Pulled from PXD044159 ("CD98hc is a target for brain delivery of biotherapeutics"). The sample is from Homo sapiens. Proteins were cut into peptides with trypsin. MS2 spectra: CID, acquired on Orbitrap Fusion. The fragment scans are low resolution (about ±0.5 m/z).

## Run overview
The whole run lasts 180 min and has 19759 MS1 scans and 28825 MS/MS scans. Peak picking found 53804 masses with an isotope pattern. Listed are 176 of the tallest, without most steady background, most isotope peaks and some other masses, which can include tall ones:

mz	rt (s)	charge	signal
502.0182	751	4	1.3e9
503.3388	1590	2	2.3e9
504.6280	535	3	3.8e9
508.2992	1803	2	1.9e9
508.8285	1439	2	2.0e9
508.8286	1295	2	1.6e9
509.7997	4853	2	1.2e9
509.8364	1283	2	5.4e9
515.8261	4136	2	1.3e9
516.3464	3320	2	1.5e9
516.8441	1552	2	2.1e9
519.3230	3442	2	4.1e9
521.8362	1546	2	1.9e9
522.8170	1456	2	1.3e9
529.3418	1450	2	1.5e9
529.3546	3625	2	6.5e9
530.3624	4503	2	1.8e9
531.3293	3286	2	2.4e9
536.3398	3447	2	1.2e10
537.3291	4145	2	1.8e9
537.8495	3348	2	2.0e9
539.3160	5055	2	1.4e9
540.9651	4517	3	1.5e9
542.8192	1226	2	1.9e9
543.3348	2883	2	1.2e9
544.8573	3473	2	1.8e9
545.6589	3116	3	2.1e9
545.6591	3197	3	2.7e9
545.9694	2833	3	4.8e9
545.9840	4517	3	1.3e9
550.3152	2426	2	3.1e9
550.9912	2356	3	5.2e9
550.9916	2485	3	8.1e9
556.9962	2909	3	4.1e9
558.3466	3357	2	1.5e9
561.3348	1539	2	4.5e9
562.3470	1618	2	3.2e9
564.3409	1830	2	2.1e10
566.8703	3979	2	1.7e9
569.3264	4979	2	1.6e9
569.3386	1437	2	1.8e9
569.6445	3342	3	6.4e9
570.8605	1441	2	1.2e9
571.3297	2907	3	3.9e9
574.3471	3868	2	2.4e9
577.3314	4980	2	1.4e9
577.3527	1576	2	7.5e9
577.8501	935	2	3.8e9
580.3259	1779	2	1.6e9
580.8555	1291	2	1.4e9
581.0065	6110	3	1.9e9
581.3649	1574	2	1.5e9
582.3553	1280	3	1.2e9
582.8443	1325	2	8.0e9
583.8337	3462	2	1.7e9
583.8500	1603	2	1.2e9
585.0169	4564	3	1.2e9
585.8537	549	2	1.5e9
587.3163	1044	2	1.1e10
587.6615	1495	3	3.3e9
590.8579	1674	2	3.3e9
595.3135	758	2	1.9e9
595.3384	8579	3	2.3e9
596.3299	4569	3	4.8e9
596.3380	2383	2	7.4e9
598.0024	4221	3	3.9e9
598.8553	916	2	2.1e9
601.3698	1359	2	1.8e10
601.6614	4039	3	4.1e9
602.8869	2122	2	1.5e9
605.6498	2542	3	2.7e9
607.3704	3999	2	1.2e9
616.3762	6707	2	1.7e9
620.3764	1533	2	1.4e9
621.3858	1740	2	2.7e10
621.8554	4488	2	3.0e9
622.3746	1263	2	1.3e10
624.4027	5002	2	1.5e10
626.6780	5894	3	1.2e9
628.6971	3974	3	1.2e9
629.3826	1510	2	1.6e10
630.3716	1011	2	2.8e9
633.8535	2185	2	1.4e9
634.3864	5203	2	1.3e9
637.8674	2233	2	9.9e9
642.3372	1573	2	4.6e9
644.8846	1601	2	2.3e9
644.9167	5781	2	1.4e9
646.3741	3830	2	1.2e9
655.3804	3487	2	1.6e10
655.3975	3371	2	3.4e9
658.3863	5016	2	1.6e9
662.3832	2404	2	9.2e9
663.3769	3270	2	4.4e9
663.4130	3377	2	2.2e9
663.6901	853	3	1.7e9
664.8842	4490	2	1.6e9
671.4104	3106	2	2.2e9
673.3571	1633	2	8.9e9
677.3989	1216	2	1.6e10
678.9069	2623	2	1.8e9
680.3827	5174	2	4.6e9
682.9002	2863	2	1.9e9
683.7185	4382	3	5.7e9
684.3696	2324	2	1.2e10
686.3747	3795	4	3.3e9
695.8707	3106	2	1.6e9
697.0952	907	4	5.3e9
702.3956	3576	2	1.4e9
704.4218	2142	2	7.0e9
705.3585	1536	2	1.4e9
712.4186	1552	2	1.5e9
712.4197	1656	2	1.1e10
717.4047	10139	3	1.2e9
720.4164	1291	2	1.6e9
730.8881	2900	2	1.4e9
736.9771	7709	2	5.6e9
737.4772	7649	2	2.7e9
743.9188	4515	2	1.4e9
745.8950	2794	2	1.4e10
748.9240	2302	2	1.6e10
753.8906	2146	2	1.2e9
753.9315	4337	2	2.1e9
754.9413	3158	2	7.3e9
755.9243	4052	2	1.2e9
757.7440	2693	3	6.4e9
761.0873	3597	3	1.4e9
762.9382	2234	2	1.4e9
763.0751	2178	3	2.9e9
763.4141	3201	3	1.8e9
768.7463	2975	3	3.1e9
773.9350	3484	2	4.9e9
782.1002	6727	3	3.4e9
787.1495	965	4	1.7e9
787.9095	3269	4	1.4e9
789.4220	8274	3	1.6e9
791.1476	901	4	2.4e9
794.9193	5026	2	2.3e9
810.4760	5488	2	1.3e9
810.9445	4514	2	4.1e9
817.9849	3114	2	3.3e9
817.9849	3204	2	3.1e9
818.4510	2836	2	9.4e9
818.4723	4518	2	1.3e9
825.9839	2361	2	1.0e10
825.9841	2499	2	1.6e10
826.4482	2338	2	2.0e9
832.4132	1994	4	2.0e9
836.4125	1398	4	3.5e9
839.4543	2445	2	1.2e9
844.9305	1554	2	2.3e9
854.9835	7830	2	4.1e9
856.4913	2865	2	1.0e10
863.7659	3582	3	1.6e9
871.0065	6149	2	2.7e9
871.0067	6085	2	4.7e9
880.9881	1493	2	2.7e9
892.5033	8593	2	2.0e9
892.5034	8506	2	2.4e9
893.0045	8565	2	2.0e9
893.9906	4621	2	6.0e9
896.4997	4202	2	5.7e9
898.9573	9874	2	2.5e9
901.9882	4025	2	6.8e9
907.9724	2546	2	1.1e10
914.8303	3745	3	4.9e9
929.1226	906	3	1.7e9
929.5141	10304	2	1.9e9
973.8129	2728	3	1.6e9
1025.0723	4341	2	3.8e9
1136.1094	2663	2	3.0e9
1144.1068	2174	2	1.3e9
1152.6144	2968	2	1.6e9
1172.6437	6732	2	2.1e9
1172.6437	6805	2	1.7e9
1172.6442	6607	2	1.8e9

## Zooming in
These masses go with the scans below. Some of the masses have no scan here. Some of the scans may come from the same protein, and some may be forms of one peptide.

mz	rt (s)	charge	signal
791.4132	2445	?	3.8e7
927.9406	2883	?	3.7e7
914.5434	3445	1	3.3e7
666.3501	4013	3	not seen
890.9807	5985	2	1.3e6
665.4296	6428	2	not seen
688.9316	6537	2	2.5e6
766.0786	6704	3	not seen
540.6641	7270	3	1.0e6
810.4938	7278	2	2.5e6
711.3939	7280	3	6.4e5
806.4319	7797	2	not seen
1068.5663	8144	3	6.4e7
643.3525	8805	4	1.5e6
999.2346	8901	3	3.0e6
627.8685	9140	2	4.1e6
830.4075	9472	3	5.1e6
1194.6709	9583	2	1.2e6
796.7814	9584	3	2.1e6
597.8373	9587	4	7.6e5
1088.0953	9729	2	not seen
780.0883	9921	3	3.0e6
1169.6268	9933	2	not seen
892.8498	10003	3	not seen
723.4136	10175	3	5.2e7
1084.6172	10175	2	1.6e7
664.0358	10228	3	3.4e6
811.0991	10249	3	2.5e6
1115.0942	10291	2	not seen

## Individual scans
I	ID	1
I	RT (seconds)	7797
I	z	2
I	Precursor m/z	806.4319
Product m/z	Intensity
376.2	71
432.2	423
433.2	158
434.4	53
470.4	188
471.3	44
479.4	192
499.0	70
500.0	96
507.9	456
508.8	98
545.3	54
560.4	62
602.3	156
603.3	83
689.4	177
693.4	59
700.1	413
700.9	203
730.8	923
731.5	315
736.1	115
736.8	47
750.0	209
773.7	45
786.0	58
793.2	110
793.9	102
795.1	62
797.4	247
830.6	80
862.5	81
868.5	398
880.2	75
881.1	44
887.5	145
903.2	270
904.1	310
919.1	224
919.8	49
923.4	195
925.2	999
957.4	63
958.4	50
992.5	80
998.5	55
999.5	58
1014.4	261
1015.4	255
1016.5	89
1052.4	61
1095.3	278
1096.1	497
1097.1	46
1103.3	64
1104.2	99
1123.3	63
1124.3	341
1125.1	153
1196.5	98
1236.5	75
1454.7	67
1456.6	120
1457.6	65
Peak identities:
| m/z | ion |
|---|---|
| 376.2 | y1+ |
| 560.4 | y3+ |
| 689.4 | y4+ |
| 992.5 | y7+ |
| 1196.5 | y9+ |
| 923.4 | b6+ |
| 1052.4 | b7+ |
| 1123.3 | b8+ |
| 1236.5 | b9+ |
| 602.3 | b3-H2O+ |
| 797.4 | prec-H2O++ |
| 603.3 | b3-H2O+ 13C |
Likeliest peptide: [+229.1629]-WGFGMDEALK[+229.1629] (90%)

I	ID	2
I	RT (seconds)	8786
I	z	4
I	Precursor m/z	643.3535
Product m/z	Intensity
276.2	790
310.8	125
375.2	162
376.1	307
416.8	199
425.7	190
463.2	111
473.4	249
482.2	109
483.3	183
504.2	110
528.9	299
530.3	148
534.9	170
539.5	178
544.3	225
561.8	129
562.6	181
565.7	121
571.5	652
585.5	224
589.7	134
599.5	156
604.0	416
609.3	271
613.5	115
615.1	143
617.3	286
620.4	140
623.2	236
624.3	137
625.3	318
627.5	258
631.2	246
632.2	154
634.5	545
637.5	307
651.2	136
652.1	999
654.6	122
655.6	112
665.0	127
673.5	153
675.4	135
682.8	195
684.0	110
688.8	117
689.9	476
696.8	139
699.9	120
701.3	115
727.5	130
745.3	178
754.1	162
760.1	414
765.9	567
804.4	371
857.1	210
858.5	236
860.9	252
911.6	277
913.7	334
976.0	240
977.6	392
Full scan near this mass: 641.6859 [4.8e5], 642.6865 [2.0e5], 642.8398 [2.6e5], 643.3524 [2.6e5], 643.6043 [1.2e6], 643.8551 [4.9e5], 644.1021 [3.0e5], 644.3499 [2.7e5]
Peak identities:
| m/z | ion |
|---|---|
| 276.2 | y2+ |
| 504.2 | y4+ |
| 617.3 | y5+ |
| 745.3 | y6+ |
| 858.5 | y7+ |
| 682.8 | y11++ |
| 804.4 | y13++ |
| 860.9 | y14++ |
| 911.6 | y15++ |
| 976.0 | y16++ |
| 483.3 | b3+ |
| 620.4 | b4+ |
| 310.8 | b4++ |
| 375.2 | b5++ |
| 425.7 | b6++ |
| 482.2 | b7++ |
| 539.5 | b8++ |
| 604.0 | b9++ |
| 857.1 | b13++ |
| 913.7 | b14++ |
| 977.6 | b15++ |
| 689.9 | b16+++ |
| 765.9 | b18+++ |
Likeliest peptide: [+229.1629]-PGVHETLNEIQHQLQLLDTR (99%)

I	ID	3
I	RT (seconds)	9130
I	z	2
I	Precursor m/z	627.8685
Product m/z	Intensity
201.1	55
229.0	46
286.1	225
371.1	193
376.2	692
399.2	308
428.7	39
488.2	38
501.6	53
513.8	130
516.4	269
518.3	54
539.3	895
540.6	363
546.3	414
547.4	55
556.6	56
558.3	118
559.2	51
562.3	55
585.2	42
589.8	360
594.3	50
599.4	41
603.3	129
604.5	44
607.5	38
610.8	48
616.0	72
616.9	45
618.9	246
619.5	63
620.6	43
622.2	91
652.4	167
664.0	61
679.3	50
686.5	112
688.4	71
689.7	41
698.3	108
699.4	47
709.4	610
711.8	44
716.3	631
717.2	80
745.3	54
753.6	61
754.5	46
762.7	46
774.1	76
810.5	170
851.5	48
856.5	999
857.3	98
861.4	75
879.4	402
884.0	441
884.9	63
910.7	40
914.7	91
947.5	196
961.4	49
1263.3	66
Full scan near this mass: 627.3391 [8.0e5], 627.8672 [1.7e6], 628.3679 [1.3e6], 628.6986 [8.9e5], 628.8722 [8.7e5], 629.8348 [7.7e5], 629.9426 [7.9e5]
Peak identities:
| m/z | ion |
|---|---|
| 376.2 | y1+ |
| 539.3 | y2+ |
| 652.4 | y3+ |
| 709.4 | y4+ |
| 856.5 | y5+ |
| 428.7 | y5++ |
| 513.8 | y7++ |
| 229.0 | b2+ |
| 286.1 | b3+ |
| 399.2 | b4+ |
| 546.3 | b5+ |
| 603.3 | b6+ |
| 716.3 | b7+ |
| 879.4 | b8+ |
| 585.2 | b6-H2O+ |
| 698.3 | b7-H2O+ |
| 861.4 | b8-H2O+ |
| 201.1 | a2+ |
| 371.1 | a4+ |
| 518.3 | a5+ |
| 688.4 | a7+ |
| 618.9 | prec-H2O++ |
| 547.4 | b5+ 13C |
| 604.5 | b6+ 13C |
| 699.4 | b7-H2O+ 13C |
| 717.2 | b7+ 13C |
| 857.3 | y5+ 13C |
Likeliest peptide: DLGIFGLYK[+229.1629] (99%)

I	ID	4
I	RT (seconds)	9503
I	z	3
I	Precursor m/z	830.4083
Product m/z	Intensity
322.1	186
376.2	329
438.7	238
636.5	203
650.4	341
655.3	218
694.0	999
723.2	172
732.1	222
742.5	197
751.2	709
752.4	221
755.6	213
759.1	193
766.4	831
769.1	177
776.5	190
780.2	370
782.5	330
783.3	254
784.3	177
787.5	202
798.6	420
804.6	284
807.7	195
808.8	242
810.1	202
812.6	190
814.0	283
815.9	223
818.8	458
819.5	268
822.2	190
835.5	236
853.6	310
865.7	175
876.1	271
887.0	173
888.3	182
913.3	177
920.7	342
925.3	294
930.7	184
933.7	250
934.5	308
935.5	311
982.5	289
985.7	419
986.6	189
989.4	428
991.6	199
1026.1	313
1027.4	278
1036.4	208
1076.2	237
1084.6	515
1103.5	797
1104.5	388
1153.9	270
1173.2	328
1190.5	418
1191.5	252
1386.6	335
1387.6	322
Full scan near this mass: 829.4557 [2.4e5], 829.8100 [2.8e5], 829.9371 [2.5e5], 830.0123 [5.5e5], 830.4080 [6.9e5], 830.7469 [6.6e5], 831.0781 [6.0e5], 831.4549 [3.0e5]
Peak identities:
| m/z | ion |
|---|---|
| 322.1 | y2+ |
| 655.3 | y5+ |
| 913.3 | y7+ |
| 1027.4 | y8+ |
| 1190.5 | y9+ |
| 1386.6 | y11+ |
| 694.0 | y11++ |
| 751.2 | y12++ |
| 807.7 | y13++ |
| 989.4 | b7+ |
| 1103.5 | b8+ |
| 650.4 | b10++ |
| 732.1 | b11++ |
| 853.6 | b13++ |
| 1084.6 | b17++ |
| 636.5 | y10-H2O++ |
| 1026.1 | b16-H2O++ |
| 1104.5 | b8+ 13C |
| 1191.5 | y9+ 13C |
| 1387.6 | y11+ 13C |
Likeliest peptide: [+229.1629]-MVMNNGLNPVYNEESFVFR (99%)

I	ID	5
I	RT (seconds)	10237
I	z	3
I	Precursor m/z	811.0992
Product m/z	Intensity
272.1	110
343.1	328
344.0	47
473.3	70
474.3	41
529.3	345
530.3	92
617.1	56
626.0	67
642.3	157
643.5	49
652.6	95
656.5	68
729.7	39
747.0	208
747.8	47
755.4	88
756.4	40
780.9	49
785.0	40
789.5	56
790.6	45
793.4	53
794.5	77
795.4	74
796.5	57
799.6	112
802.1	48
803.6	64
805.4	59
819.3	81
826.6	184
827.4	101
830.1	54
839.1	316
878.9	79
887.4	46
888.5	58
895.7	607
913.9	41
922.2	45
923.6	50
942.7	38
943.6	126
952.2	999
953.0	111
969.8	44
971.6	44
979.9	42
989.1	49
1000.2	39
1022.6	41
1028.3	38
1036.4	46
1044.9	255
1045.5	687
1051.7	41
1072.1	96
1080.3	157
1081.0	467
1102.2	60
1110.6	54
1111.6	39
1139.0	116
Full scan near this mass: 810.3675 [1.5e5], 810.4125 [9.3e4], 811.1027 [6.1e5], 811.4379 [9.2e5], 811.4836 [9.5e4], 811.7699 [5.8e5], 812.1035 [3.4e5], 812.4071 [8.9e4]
Peak identities:
| m/z | ion |
|---|---|
| 272.1 | y2+ |
| 343.1 | y3+ |
| 529.3 | y4+ |
| 642.3 | y5+ |
| 755.4 | y6+ |
| 826.6 | y7+ |
| 1110.6 | y10+ |
| 888.5 | y16++ |
| 656.5 | b4+ |
| 819.3 | b5+ |
| 747.0 | b12++ |
| 803.6 | b13++ |
| 839.1 | b14++ |
| 895.7 | b15++ |
| 952.2 | b16++ |
| 1045.5 | b17++ |
| 1081.0 | b18++ |
| 652.6 | b10-H2O++ |
| 530.3 | y4+ 13C |
| 643.5 | y5+ 13C |
| 827.4 | y7+ 13C |
| 1111.6 | y10+ 13C |
Likeliest peptide: [+229.1629]-DTPLYTDNTANGIALLWAPR (99%)

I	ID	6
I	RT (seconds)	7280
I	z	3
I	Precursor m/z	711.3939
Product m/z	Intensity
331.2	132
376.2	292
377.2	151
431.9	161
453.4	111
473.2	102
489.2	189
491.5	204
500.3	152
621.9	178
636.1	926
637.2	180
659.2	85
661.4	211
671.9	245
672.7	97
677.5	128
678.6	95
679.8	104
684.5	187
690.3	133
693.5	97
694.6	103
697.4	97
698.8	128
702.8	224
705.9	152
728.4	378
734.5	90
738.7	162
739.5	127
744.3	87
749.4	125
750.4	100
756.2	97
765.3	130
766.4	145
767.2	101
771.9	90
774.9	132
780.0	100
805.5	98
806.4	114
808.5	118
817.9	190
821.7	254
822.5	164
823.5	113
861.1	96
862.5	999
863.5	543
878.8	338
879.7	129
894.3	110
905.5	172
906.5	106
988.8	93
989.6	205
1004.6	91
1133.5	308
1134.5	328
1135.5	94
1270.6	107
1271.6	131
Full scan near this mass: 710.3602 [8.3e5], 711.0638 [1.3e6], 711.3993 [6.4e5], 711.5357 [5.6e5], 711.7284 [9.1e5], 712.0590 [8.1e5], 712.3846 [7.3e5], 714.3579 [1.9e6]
Peak identities:
| m/z | ion |
|---|---|
| 376.2 | y1+ |
| 489.2 | y2+ |
| 765.3 | y4+ |
| 862.5 | y5+ |
| 431.9 | y5++ |
| 500.3 | y6++ |
| 806.4 | b5+ |
| 905.5 | b6+ |
| 1004.6 | b7+ |
| 1133.5 | b8+ |
| 1270.6 | b9+ |
| 636.1 | b9++ |
| 684.5 | b10++ |
| 878.8 | b13++ or y13++ |
| 863.5 | y5+ 13C |
| 906.5 | b6+ 13C |
Likeliest peptide: [+229.1629]-FPNSMVVEHPEFLK[+229.1629] (99%)

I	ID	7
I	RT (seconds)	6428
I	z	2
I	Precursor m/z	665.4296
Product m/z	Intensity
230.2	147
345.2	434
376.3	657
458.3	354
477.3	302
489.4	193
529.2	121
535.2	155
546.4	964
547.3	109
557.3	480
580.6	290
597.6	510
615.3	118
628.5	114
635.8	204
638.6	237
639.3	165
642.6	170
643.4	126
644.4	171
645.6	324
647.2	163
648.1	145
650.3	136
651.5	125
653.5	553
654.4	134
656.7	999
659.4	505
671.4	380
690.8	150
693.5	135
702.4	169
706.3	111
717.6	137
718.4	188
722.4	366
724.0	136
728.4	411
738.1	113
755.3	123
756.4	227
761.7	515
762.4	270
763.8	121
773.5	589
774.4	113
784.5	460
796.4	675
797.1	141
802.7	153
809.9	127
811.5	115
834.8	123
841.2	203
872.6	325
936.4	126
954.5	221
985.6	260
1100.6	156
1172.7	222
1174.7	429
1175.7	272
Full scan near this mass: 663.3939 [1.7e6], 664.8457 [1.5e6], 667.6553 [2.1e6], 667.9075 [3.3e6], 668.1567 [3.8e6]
Peak identities:
| m/z | ion |
|---|---|
| 376.3 | y1+ |
| 489.4 | y2+ |
| 546.4 | y3+ |
| 659.4 | y4+ |
| 773.5 | y5+ |
| 872.6 | y6+ |
| 985.6 | y7+ |
| 345.2 | b1+ |
| 458.3 | b2+ |
| 557.3 | b3+ |
| 671.4 | b4+ |
| 784.5 | b5+ |
| 954.5 | b7+ |
| 756.4 | y5-NH3+ or a5+ |
| 656.7 | prec-H2O++ |
| 547.3 | y3+ 13C |
| 774.4 | y5+ 13C |
Likeliest peptide: [+229.1629]-DLVNIGLK[+229.1629] (99%)

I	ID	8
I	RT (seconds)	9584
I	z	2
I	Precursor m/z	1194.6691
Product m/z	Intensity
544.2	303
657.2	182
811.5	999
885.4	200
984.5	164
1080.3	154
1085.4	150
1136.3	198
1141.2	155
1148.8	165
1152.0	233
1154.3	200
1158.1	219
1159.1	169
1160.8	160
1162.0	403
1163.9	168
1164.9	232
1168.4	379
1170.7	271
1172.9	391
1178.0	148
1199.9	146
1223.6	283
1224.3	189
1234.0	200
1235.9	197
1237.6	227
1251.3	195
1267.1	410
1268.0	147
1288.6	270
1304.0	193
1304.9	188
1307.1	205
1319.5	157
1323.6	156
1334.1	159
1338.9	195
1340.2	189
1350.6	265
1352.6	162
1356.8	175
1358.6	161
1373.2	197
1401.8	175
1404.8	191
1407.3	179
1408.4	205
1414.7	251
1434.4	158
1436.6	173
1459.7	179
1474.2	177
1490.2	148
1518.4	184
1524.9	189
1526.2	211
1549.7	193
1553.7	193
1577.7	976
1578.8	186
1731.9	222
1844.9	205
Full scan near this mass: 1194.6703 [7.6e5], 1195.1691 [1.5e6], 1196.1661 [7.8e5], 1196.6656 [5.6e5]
Peak identities:
| m/z | ion |
|---|---|
| 811.5 | y5+ |
| 1404.8 | y10+ |
| 1731.9 | y13+ |
| 1844.9 | y14+ |
| 544.2 | b3+ |
| 657.2 | b4+ |
| 885.4 | b6+ |
| 984.5 | b7+ |
| 1085.4 | b8+ |
| 1414.7 | b11+ |
| 1577.7 | b12+ |
| 1549.7 | a12+ |
| 1578.8 | b12+ 13C |
Likeliest peptide: [+229.1629]-AQDLPMVTSELYPPQLK[+229.1629] (99%)

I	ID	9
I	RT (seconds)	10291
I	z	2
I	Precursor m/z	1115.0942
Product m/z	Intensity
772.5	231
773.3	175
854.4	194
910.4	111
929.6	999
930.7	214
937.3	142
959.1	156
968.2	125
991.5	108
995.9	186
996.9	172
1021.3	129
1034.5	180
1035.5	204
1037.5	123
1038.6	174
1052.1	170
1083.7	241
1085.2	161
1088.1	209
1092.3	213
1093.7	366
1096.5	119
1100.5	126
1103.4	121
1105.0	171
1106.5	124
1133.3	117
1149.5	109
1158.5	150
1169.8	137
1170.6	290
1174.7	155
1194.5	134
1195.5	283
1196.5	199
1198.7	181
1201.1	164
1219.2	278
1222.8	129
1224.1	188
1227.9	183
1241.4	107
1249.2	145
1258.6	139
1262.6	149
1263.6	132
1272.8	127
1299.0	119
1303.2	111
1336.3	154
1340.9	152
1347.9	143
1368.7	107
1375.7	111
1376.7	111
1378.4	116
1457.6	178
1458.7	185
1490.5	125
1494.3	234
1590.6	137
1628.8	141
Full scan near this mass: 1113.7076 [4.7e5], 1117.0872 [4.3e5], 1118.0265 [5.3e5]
Peak identities:
| m/z | ion |
|---|---|
| 772.5 | y5+ |
| 1034.5 | y7+ |
| 1149.5 | y8+ |
| 1262.6 | y9+ |
| 1375.7 | y10+ |
| 929.6 | y14++ |
| 854.4 | b6+ |
| 1195.5 | b9+ |
| 1457.6 | b11+ |
| 1196.5 | b9+ 13C |
| 1263.6 | y9+ 13C |
| 1376.7 | y10+ 13C |
| 1458.7 | b11+ 13C |
Likeliest peptide: [+229.1629]-AAVMHDILDMMPEGIK[+229.1629] (90%)

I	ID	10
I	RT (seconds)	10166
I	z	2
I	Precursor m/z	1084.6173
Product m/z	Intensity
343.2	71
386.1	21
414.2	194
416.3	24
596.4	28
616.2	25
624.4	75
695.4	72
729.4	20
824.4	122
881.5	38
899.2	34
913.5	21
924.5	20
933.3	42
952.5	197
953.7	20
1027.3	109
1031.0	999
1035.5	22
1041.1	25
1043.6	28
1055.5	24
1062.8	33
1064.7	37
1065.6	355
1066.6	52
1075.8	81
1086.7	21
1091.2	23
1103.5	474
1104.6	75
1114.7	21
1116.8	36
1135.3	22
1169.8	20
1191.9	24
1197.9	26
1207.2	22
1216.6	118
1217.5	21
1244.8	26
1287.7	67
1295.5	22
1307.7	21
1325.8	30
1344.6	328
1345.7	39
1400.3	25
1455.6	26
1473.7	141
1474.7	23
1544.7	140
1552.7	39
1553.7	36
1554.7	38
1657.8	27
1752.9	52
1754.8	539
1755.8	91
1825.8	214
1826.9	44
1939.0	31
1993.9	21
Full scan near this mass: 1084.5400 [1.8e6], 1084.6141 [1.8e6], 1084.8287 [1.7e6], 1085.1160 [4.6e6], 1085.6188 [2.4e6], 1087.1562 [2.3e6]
Peak identities:
| m/z | ion |
|---|---|
| 416.3 | y3+ |
| 616.2 | y5+ |
| 729.4 | y6+ |
| 1103.5 | y9+ |
| 1216.6 | y10+ |
| 1287.7 | y11+ |
| 1344.6 | y12+ |
| 1473.7 | y13+ |
| 1544.7 | y14+ |
| 1657.8 | y15+ |
| 1754.8 | y16+ |
| 1825.8 | y17+ |
| 913.5 | y17++ |
| 343.2 | b1+ |
| 414.2 | b2+ |
| 624.4 | b4+ |
| 695.4 | b5+ |
| 824.4 | b6+ |
| 881.5 | b7+ |
| 952.5 | b8+ |
| 1065.6 | b9+ |
| 1325.8 | b11+ |
| 1552.7 | b13+ |
| 1752.9 | b15+ |
| 1307.7 | b11-H2O+ |
| 386.1 | a2+ |
| 596.4 | a4+ |
| 924.5 | a8+ |
| 1075.8 | prec-H2O++ |
| 1066.6 | b9+ 13C |
| 1104.6 | y9+ 13C |
| 1217.5 | y10+ 13C |
| 1345.7 | y12+ 13C |
| 1474.7 | y13+ 13C |
| 1553.7 | b13+ 13C |
| 1755.8 | y16+ 13C |
| 1826.9 | y17+ 13C |
Likeliest peptide: [+229.1629]-IAPLAEGALPYNLAELQR (99%)

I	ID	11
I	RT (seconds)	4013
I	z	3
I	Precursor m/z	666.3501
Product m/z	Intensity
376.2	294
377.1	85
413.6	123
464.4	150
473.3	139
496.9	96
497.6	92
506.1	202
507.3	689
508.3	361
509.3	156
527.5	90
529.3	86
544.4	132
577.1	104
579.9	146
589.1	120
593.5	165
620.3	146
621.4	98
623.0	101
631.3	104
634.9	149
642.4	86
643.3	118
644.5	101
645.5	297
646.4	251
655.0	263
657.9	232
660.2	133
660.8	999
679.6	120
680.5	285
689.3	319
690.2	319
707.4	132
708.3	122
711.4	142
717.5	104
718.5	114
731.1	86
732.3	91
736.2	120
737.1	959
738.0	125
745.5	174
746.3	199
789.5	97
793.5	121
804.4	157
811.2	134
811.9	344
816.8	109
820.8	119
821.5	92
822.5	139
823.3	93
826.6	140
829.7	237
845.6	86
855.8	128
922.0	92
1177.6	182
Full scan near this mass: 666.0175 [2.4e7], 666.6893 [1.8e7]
Peak identities: none
Likeliest peptide: no peptide assigned

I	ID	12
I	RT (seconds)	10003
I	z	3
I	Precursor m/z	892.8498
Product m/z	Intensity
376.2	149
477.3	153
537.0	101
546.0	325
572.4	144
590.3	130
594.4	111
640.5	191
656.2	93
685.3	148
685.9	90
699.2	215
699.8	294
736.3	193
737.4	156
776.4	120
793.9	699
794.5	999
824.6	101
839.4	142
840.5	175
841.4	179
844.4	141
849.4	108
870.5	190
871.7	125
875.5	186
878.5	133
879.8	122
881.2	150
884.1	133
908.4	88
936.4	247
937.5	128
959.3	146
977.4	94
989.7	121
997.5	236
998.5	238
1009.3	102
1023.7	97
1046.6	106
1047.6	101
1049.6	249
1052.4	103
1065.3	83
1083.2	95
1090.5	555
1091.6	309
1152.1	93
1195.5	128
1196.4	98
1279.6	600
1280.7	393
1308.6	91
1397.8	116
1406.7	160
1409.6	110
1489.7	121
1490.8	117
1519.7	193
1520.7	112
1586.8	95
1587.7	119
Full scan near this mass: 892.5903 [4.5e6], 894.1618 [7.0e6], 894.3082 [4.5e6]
Peak identities:
| m/z | ion |
|---|---|
| 997.5 | y8+ |
| 1279.6 | y11+ |
| 640.5 | y11++ |
| 1489.7 | y13+ |
| 1586.8 | y14+ |
| 793.9 | y14++ |
| 844.4 | y15++ |
| 685.3 | y18+++ |
| 989.7 | b7+ |
| 1090.5 | b8+ |
| 546.0 | b8++ |
| 594.4 | b9++ |
| 1397.8 | b11+ |
| 699.8 | b11++ |
| 776.4 | b13++ |
| 840.5 | b14++ |
| 1195.5 | b20++ |
| 1091.6 | b8+ 13C |
| 1280.7 | y11+ 13C |
| 1490.8 | y13+ 13C |
Likeliest peptide: [+229.1629]-LPLALHDTPPIPGQPEEIQLLR (90%)

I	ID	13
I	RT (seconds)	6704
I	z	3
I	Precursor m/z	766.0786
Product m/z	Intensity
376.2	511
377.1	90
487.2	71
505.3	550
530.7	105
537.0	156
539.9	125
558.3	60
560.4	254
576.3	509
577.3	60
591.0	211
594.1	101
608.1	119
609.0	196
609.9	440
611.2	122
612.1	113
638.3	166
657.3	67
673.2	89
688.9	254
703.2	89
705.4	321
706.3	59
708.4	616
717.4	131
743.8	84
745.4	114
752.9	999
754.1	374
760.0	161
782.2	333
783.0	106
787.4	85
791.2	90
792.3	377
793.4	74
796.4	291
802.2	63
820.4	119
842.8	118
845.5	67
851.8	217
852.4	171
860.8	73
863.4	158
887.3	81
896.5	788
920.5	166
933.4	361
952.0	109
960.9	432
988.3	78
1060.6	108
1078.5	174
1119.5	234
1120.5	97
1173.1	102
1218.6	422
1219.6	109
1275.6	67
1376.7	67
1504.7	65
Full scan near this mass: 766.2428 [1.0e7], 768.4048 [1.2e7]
Peak identities:
| m/z | ion |
|---|---|
| 376.2 | y1+ |
| 505.3 | y2+ |
| 576.3 | y3+ |
| 705.4 | y4+ |
| 792.3 | y5+ |
| 863.4 | y6+ |
| 920.5 | y7+ |
| 1078.5 | y9+ |
| 539.9 | y9++ |
| 657.3 | b5+ |
| 933.4 | b7+ |
| 1119.5 | b8+ |
| 560.4 | b8++ |
| 1218.6 | b9+ |
| 609.9 | b9++ |
| 1275.6 | b10+ |
| 638.3 | b10++ |
| 1376.7 | b11+ |
| 688.9 | b11++ |
| 717.4 | b12++ |
| 1504.7 | b13+ |
| 752.9 | b13++ |
| 796.4 | b14++ |
| 860.8 | b15++ |
| 896.5 | b16++ |
| 960.9 | b17++ |
| 845.5 | y6-H2O+ |
| 530.7 | y9-H2O++ |
| 708.4 | b12-H2O++ |
| 743.8 | b13-H2O++ |
| 787.4 | b14-H2O++ |
| 952.0 | b17-H2O++ |
| 820.4 | b6+ or y13++ |
| 760.0 | prec-H2O+++ |
| 377.1 | y1+ 13C |
| 577.3 | y3+ 13C |
| 706.3 | y4+ 13C |
| 793.4 | y5+ 13C |
| 1120.5 | b8+ 13C |
| 1219.6 | b9+ 13C |
Likeliest peptide: [+229.1629]-TPSAAYLWVGTGASEAEK[+229.1629] (99%)

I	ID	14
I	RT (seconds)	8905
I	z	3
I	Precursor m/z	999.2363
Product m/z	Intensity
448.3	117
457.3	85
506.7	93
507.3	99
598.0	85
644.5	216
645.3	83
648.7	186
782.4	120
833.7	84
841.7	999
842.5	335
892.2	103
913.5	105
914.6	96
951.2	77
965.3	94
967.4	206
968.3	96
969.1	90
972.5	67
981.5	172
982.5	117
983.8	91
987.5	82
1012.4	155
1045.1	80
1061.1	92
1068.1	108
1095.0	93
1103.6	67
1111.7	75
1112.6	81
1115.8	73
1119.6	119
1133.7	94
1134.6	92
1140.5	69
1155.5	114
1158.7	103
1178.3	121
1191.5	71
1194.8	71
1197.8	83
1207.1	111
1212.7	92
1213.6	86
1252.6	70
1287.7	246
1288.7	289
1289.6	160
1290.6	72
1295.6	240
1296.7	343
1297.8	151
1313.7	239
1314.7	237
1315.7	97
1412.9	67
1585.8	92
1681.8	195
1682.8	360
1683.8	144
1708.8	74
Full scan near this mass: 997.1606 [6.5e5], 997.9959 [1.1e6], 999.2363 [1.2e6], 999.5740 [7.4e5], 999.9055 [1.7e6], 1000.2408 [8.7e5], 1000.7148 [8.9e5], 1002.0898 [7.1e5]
Peak identities:
| m/z | ion |
|---|---|
| 1287.7 | y12+ |
| 644.5 | y12++ |
| 1681.8 | y16+ |
| 841.7 | y16++ |
| 892.2 | y17++ |
| 1191.5 | y23++ |
| 913.5 | b7+ |
| 457.3 | b7++ |
| 1012.4 | b8+ |
| 1111.7 | b9+ |
| 1212.7 | b10+ |
| 1313.7 | b11+ |
| 987.5 | b18++ |
| 782.4 | b6-H2O+ |
| 1194.8 | b10-H2O+ |
| 1295.6 | b11-H2O+ |
| 1213.6 | b10+ 13C |
| 1314.7 | b11+ 13C |
Likeliest peptide: [+229.1629]-EGTPVSIVVTTPPEAPPALGTLHVVQR picked at isotope +1 (85%)

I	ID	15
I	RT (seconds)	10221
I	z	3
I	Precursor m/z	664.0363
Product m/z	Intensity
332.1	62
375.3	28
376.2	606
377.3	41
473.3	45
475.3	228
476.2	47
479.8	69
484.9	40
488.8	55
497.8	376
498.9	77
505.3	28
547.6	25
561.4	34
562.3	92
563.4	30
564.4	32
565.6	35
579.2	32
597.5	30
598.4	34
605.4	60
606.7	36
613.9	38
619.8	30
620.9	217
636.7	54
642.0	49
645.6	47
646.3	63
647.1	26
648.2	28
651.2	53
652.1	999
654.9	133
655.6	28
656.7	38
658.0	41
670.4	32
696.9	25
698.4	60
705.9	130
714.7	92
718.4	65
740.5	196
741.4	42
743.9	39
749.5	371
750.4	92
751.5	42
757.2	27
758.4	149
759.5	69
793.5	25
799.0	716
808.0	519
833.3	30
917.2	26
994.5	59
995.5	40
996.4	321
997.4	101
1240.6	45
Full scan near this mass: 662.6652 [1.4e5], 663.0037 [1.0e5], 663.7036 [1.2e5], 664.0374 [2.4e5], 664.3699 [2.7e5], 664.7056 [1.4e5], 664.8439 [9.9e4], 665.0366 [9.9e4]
Peak identities:
| m/z | ion |
|---|---|
| 376.2 | y1+ |
| 475.3 | y2+ |
| 562.3 | y3+ |
| 750.4 | y5+ |
| 994.5 | y7+ |
| 497.8 | y7++ |
| 579.2 | y8++ |
| 636.7 | y9++ |
| 605.4 | b3+ |
| 718.4 | b4+ |
| 833.3 | b5+ |
| 996.4 | b6+ |
| 1240.6 | b8+ |
| 620.9 | b8++ |
| 714.7 | b10++ |
| 758.4 | b11++ |
| 808.0 | b12++ |
| 646.3 | y4-NH3+ |
| 705.9 | b10-H2O++ |
| 749.5 | b11-H2O++ |
| 799.0 | b12-H2O++ |
| 377.3 | y1+ 13C |
| 476.2 | y2+ 13C |
| 563.4 | y3+ 13C |
| 647.1 | y4-NH3+ 13C |
| 751.5 | y5+ 13C |
| 995.5 | y7+ 13C |
| 997.4 | b6+ 13C |
Likeliest peptide: [+229.1629]-DFLLN[+0.9840]YPFSTSVK[+229.1629] (99%)

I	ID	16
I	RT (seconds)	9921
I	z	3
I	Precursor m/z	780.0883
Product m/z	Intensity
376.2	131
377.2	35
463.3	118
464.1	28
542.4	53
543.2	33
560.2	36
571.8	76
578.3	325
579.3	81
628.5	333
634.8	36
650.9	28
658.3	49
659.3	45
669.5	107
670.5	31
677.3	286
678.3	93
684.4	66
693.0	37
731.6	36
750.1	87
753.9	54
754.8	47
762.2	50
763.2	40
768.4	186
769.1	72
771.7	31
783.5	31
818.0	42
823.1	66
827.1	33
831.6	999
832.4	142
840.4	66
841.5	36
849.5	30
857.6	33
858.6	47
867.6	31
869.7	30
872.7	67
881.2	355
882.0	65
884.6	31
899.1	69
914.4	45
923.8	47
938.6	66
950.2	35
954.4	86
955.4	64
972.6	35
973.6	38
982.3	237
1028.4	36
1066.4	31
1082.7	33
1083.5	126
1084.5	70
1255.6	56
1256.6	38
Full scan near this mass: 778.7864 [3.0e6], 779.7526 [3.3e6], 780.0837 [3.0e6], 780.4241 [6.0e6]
Peak identities:
| m/z | ion |
|---|---|
| 376.2 | y1+ |
| 463.3 | y2+ |
| 578.3 | y3+ |
| 677.3 | y4+ |
| 840.4 | y5+ |
| 954.4 | y6+ |
| 1083.5 | y7+ |
| 669.5 | b4+ |
| 783.5 | b5+ |
| 914.4 | b6+ |
| 571.8 | b8++ |
| 1255.6 | b9+ |
| 628.5 | b9++ |
| 750.1 | b11++ |
| 831.6 | b12++ |
| 881.2 | b13++ |
| 982.3 | b15++ |
| 560.2 | y3-H2O+ |
| 1066.4 | y7-NH3+ |
| 377.2 | y1+ 13C |
| 464.1 | y2+ 13C |
| 579.3 | y3+ 13C |
| 670.5 | b4+ 13C |
| 678.3 | y4+ 13C |
| 841.5 | y5+ 13C |
| 955.4 | y6+ 13C |
| 1084.5 | y7+ 13C |
| 1256.6 | b9+ 13C |
Likeliest peptide: [+229.1629]-LNLVNMNNIENYVDSK[+229.1629] (99%)

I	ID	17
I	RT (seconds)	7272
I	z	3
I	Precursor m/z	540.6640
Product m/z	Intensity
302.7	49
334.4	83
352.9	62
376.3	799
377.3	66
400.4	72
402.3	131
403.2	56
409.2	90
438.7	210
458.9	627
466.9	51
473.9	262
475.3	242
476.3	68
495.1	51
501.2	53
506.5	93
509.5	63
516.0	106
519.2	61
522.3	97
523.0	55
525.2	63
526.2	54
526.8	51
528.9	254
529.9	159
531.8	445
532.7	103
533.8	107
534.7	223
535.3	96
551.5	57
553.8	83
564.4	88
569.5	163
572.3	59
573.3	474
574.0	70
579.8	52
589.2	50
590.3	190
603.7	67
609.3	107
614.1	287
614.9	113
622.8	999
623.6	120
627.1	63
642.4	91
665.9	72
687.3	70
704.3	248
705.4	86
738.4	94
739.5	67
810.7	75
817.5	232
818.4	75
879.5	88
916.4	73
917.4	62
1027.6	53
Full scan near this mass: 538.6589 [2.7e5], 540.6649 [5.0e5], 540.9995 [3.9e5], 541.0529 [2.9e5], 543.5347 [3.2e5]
Peak identities:
| m/z | ion |
|---|---|
| 376.3 | y1+ |
| 475.3 | y2+ |
| 590.3 | y3+ |
| 704.3 | y4+ |
| 817.5 | y5+ |
| 409.2 | y5++ |
| 509.5 | y7++ |
| 402.3 | b5++ |
| 916.4 | b6+ |
| 458.9 | b6++ |
| 516.0 | b7++ |
| 573.3 | b8++ |
| 622.8 | b9++ |
| 572.3 | y3-H2O+ |
| 687.3 | y4-NH3+ |
| 564.4 | b8-H2O++ |
| 534.7 | prec-H2O+++ |
| 377.3 | y1+ 13C |
| 476.3 | y2+ 13C |
| 705.4 | y4+ 13C |
| 818.4 | y5+ 13C |
Likeliest peptide: [+229.1629]-YLPSIINDVK[+229.1629] (80%); else [+229.1629]-YLPTIVNDVK[+229.1629] (5%)
The evidence is split between these peptides.

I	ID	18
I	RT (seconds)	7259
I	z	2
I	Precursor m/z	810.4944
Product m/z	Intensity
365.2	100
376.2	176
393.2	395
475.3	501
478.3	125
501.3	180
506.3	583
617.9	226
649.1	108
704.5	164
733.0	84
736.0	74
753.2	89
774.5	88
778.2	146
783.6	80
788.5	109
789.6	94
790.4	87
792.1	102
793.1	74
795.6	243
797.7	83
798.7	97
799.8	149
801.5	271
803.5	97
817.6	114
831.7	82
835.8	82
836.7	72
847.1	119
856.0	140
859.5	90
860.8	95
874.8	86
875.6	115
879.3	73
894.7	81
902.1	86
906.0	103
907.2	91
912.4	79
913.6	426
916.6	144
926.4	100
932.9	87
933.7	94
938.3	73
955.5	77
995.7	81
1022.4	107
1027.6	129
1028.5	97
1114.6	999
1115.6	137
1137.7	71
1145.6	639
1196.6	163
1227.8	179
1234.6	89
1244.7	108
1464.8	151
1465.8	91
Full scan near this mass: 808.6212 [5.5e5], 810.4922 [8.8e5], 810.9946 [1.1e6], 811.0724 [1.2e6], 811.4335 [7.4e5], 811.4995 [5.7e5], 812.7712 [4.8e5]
Peak identities:
| m/z | ion |
|---|---|
| 376.2 | y1+ |
| 475.3 | y2+ |
| 704.5 | y4+ |
| 817.6 | y5+ |
| 1114.6 | y8+ |
| 1227.8 | y9+ |
| 393.2 | b1+ |
| 506.3 | b2+ |
| 803.5 | b5+ |
| 916.6 | b6+ |
| 1145.6 | b8+ |
| 1244.7 | b9+ |
| 912.4 | y6-H2O+ |
| 365.2 | a1+ |
| 478.3 | a2+ |
| 801.5 | prec-H2O++ |
| 1115.6 | y8+ 13C |
Likeliest peptide: [+229.1629]-YLPSIINDVK[+229.1629] (45%); else [+229.1629]-YLPTIVNDVK[+229.1629] (30%)
The evidence is split between these peptides.

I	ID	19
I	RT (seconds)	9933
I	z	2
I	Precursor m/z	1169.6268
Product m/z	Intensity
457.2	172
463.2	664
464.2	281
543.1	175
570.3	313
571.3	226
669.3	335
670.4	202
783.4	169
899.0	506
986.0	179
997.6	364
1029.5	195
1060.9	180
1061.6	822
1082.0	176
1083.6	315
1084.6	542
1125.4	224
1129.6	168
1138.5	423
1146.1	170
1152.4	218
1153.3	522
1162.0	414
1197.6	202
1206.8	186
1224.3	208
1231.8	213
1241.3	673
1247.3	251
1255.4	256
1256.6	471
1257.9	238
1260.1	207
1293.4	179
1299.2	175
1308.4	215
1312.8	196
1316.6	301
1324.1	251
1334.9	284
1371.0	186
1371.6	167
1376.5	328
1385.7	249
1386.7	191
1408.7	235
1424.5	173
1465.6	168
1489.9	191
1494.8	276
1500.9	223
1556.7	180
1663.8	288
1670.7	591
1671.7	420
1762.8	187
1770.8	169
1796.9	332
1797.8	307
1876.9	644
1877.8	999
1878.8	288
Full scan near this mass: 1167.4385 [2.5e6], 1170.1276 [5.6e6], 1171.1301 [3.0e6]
The same neutral mass as scan 16, in a different charge state and at about the same time. Shared peaks include scan 16's b4+, b5+, b9+, y2+ and y7+.
Peak identities:
| m/z | ion |
|---|---|
| 463.2 | y2+ |
| 1083.6 | y7+ |
| 1424.5 | y10+ |
| 457.2 | b2+ |
| 570.3 | b3+ |
| 669.3 | b4+ |
| 783.4 | b5+ |
| 1255.4 | b9+ |
| 1125.4 | b8-NH3+ |
| 464.2 | y2+ 13C |
Likeliest peptide: [+229.1629]-LNLVNMNNIENYVDSK[+229.1629] (90%)

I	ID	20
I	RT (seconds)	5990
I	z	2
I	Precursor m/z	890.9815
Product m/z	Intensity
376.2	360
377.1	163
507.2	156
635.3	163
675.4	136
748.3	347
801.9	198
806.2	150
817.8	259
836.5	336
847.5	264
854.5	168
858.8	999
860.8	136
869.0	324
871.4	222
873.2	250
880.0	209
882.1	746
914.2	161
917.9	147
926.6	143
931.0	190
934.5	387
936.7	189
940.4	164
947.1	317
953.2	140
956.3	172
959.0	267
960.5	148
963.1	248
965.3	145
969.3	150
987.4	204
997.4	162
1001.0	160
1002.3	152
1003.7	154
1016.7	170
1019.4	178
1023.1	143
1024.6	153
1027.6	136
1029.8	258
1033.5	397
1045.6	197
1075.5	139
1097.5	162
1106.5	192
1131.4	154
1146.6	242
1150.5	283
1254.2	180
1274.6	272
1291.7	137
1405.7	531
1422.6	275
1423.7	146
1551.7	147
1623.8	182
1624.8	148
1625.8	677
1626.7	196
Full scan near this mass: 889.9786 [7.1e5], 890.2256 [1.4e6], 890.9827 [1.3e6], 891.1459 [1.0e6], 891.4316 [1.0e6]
Peak identities:
| m/z | ion |
|---|---|
| 376.2 | y1+ |
| 507.2 | y2+ |
| 635.3 | y3+ |
| 748.3 | y4+ |
| 847.5 | y5+ |
| 1106.5 | y7+ |
| 1291.7 | y9+ |
| 1422.6 | y10+ |
| 675.4 | b4+ |
| 806.2 | b5+ |
| 934.5 | b6+ |
| 1033.5 | b7+ |
| 1146.6 | b8+ |
| 1274.6 | b9+ |
| 1405.7 | b10+ |
| 882.1 | prec-H2O++ |
| 1423.7 | y10+ 13C |
Likeliest peptide: [+229.1629]-EMGQMQVLQMK[+229.1629] (99%)

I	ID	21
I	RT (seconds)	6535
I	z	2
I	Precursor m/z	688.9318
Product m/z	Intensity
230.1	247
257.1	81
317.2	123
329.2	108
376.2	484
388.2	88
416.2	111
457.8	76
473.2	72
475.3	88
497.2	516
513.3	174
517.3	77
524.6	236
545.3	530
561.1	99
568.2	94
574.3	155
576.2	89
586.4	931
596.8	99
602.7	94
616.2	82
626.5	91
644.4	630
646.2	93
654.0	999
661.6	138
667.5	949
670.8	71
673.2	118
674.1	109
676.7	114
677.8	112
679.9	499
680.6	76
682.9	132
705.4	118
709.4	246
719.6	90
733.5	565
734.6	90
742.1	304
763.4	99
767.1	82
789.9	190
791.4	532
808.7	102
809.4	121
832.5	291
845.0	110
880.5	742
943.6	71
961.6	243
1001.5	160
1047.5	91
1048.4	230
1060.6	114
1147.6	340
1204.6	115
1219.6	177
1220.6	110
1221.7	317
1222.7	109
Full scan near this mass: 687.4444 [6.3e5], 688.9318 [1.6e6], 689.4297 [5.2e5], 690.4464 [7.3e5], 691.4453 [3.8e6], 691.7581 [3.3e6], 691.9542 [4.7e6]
Peak identities:
| m/z | ion |
|---|---|
| 376.2 | y1+ |
| 586.4 | y3+ |
| 733.5 | y4+ |
| 832.5 | y5+ |
| 961.6 | y6+ |
| 1060.6 | y7+ |
| 317.2 | b1+ |
| 416.2 | b2+ |
| 545.3 | b3+ |
| 644.4 | b4+ |
| 791.4 | b5+ |
| 1001.5 | b7+ |
| 943.6 | y6-H2O+ |
| 388.2 | a2+ |
| 517.3 | a3+ |
| 763.4 | a5+ |
| 679.9 | prec-H2O++ |
| 680.6 | prec-NH3++ |
| 734.6 | y4+ 13C |
Likeliest peptide: [+229.1629]-SVEVFPLK[+229.1629] (99%)

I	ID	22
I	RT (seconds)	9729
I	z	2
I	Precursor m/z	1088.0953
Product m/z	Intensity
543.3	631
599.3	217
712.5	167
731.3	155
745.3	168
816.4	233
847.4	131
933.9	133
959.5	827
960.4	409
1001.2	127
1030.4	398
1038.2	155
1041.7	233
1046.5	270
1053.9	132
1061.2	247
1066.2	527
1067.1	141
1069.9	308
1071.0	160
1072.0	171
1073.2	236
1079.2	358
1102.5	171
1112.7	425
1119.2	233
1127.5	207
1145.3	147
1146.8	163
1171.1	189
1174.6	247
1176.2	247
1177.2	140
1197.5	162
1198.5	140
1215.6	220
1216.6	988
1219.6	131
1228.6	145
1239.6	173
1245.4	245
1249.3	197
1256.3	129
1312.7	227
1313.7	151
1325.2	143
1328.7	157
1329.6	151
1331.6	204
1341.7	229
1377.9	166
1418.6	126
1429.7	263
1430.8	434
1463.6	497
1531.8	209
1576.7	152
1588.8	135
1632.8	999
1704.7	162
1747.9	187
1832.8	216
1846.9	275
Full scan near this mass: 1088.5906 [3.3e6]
Peak identities:
| m/z | ion |
|---|---|
| 745.3 | y6+ |
| 816.4 | y7+ |
| 1030.4 | y9+ |
| 1216.6 | y11+ |
| 1331.6 | y12+ |
| 1531.8 | y14+ |
| 1632.8 | y15+ |
| 1747.9 | y16+ |
| 1846.9 | y17+ |
| 543.3 | b3+ |
| 731.3 | b5+ |
| 959.5 | b7+ |
| 1046.5 | b8+ |
| 1430.8 | b12+ |
| 1127.5 | b9-H2O+ |
| 1228.6 | b10-H2O+ |
| 1341.7 | b11-H2O+ |
| 1079.2 | prec-H2O++ |
| 960.4 | b7+ 13C |
Likeliest peptide: [+229.1629]-VVDTSIDSVTLAWTPVSR (99%)

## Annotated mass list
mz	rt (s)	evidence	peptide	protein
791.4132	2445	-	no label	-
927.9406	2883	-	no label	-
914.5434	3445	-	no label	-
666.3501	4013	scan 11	no label	-
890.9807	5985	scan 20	[+229.1629]-EMGQMQVLQMK[+229.1629]	RAD50
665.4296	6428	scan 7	[+229.1629]-DLVNIGLK[+229.1629]	TMEM43
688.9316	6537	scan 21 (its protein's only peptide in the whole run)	[+229.1629]-SVEVFPLK[+229.1629]	FAM171A1 (rests on one peptide)
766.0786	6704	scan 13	[+229.1629]-TPSAAYLWVGTGASEAEK[+229.1629]	GSN
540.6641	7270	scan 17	[+229.1629]-YLPSIINDVK[+229.1629] (uncertain)	-
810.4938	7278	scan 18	[+229.1629]-YLPSIINDVK[+229.1629] (only a guess)	-
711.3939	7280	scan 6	[+229.1629]-FPNSMVVEHPEFLK[+229.1629]	a variant or close relative of GSN
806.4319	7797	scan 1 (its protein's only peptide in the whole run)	[+229.1629]-WGFGMDEALK[+229.1629]	RGS7 (rests on one peptide)
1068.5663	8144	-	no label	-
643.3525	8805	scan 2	[+229.1629]-PGVHETLNEIQHQLQLLDTR	EMILIN1
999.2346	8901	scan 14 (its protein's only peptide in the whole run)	[+229.1629]-EGTPVSIVVTTPPEAPPALGTLHVVQR picked at isotope +1	COL7A1 (rests on one peptide)
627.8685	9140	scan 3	DLGIFGLYK[+229.1629]	SLC25A12
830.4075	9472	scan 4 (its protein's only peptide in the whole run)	[+229.1629]-MVMNNGLNPVYNEESFVFR	PLCB4 (rests on one peptide)
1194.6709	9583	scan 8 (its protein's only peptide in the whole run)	[+229.1629]-AQDLPMVTSELYPPQLK[+229.1629]	ESYT1 (rests on one peptide)
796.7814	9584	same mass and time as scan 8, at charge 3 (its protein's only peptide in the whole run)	[+229.1629]-AQDLPMVTSELYPPQLK[+229.1629]	ESYT1 (rests on one peptide)
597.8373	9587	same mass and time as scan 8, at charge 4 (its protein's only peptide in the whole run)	[+229.1629]-AQDLPMVTSELYPPQLK[+229.1629]	ESYT1 (rests on one peptide)
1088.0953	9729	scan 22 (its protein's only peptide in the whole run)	[+229.1629]-VVDTSIDSVTLAWTPVSR	COL7A1 (rests on one peptide)
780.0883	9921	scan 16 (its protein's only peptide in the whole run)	[+229.1629]-LNLVNMNNIENYVDSK[+229.1629]	FGL2 (rests on one peptide)
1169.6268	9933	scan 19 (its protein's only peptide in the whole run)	[+229.1629]-LNLVNMNNIENYVDSK[+229.1629]	FGL2 (rests on one peptide)
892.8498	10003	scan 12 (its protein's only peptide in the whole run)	[+229.1629]-LPLALHDTPPIPGQPEEIQLLR	P2RX7 (rests on one peptide)
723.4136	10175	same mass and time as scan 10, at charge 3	[+229.1629]-IAPLAEGALPYNLAELQR	SLC25A12
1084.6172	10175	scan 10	[+229.1629]-IAPLAEGALPYNLAELQR	SLC25A12
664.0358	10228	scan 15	[+229.1629]-DFLLN[+0.9840]YPFSTSVK[+229.1629]	PRSS23
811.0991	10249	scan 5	[+229.1629]-DTPLYTDNTANGIALLWAPR	PRPF8
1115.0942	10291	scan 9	[+229.1629]-AAVMHDILDMMPEGIK[+229.1629]	PRPF8

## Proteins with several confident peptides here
- Scans 3 and 10: 2 peptides of Electrogenic aspartate/glutamate antiporter SLC25A12, mitochondrial (SLC25A12, O75746). These scans cover residues 292-309 and 474-482 of its 678 residues.
- Scans 5 and 9: 2 peptides of Pre-mRNA-processing-splicing factor 8 (PRPF8, Q6P2Q9). These scans cover residues 390-409 and 687-702 of its 2335 residues.
- Scans 6 and 13: 2 peptides of Gelsolin (GSN, P06396) or of its close relatives.
- Scans 14 and 22: 2 peptides of Collagen alpha-1(VII) chain (COL7A1, Q02388). These scans cover residues 852-878 and 964-981 of its 2944 residues.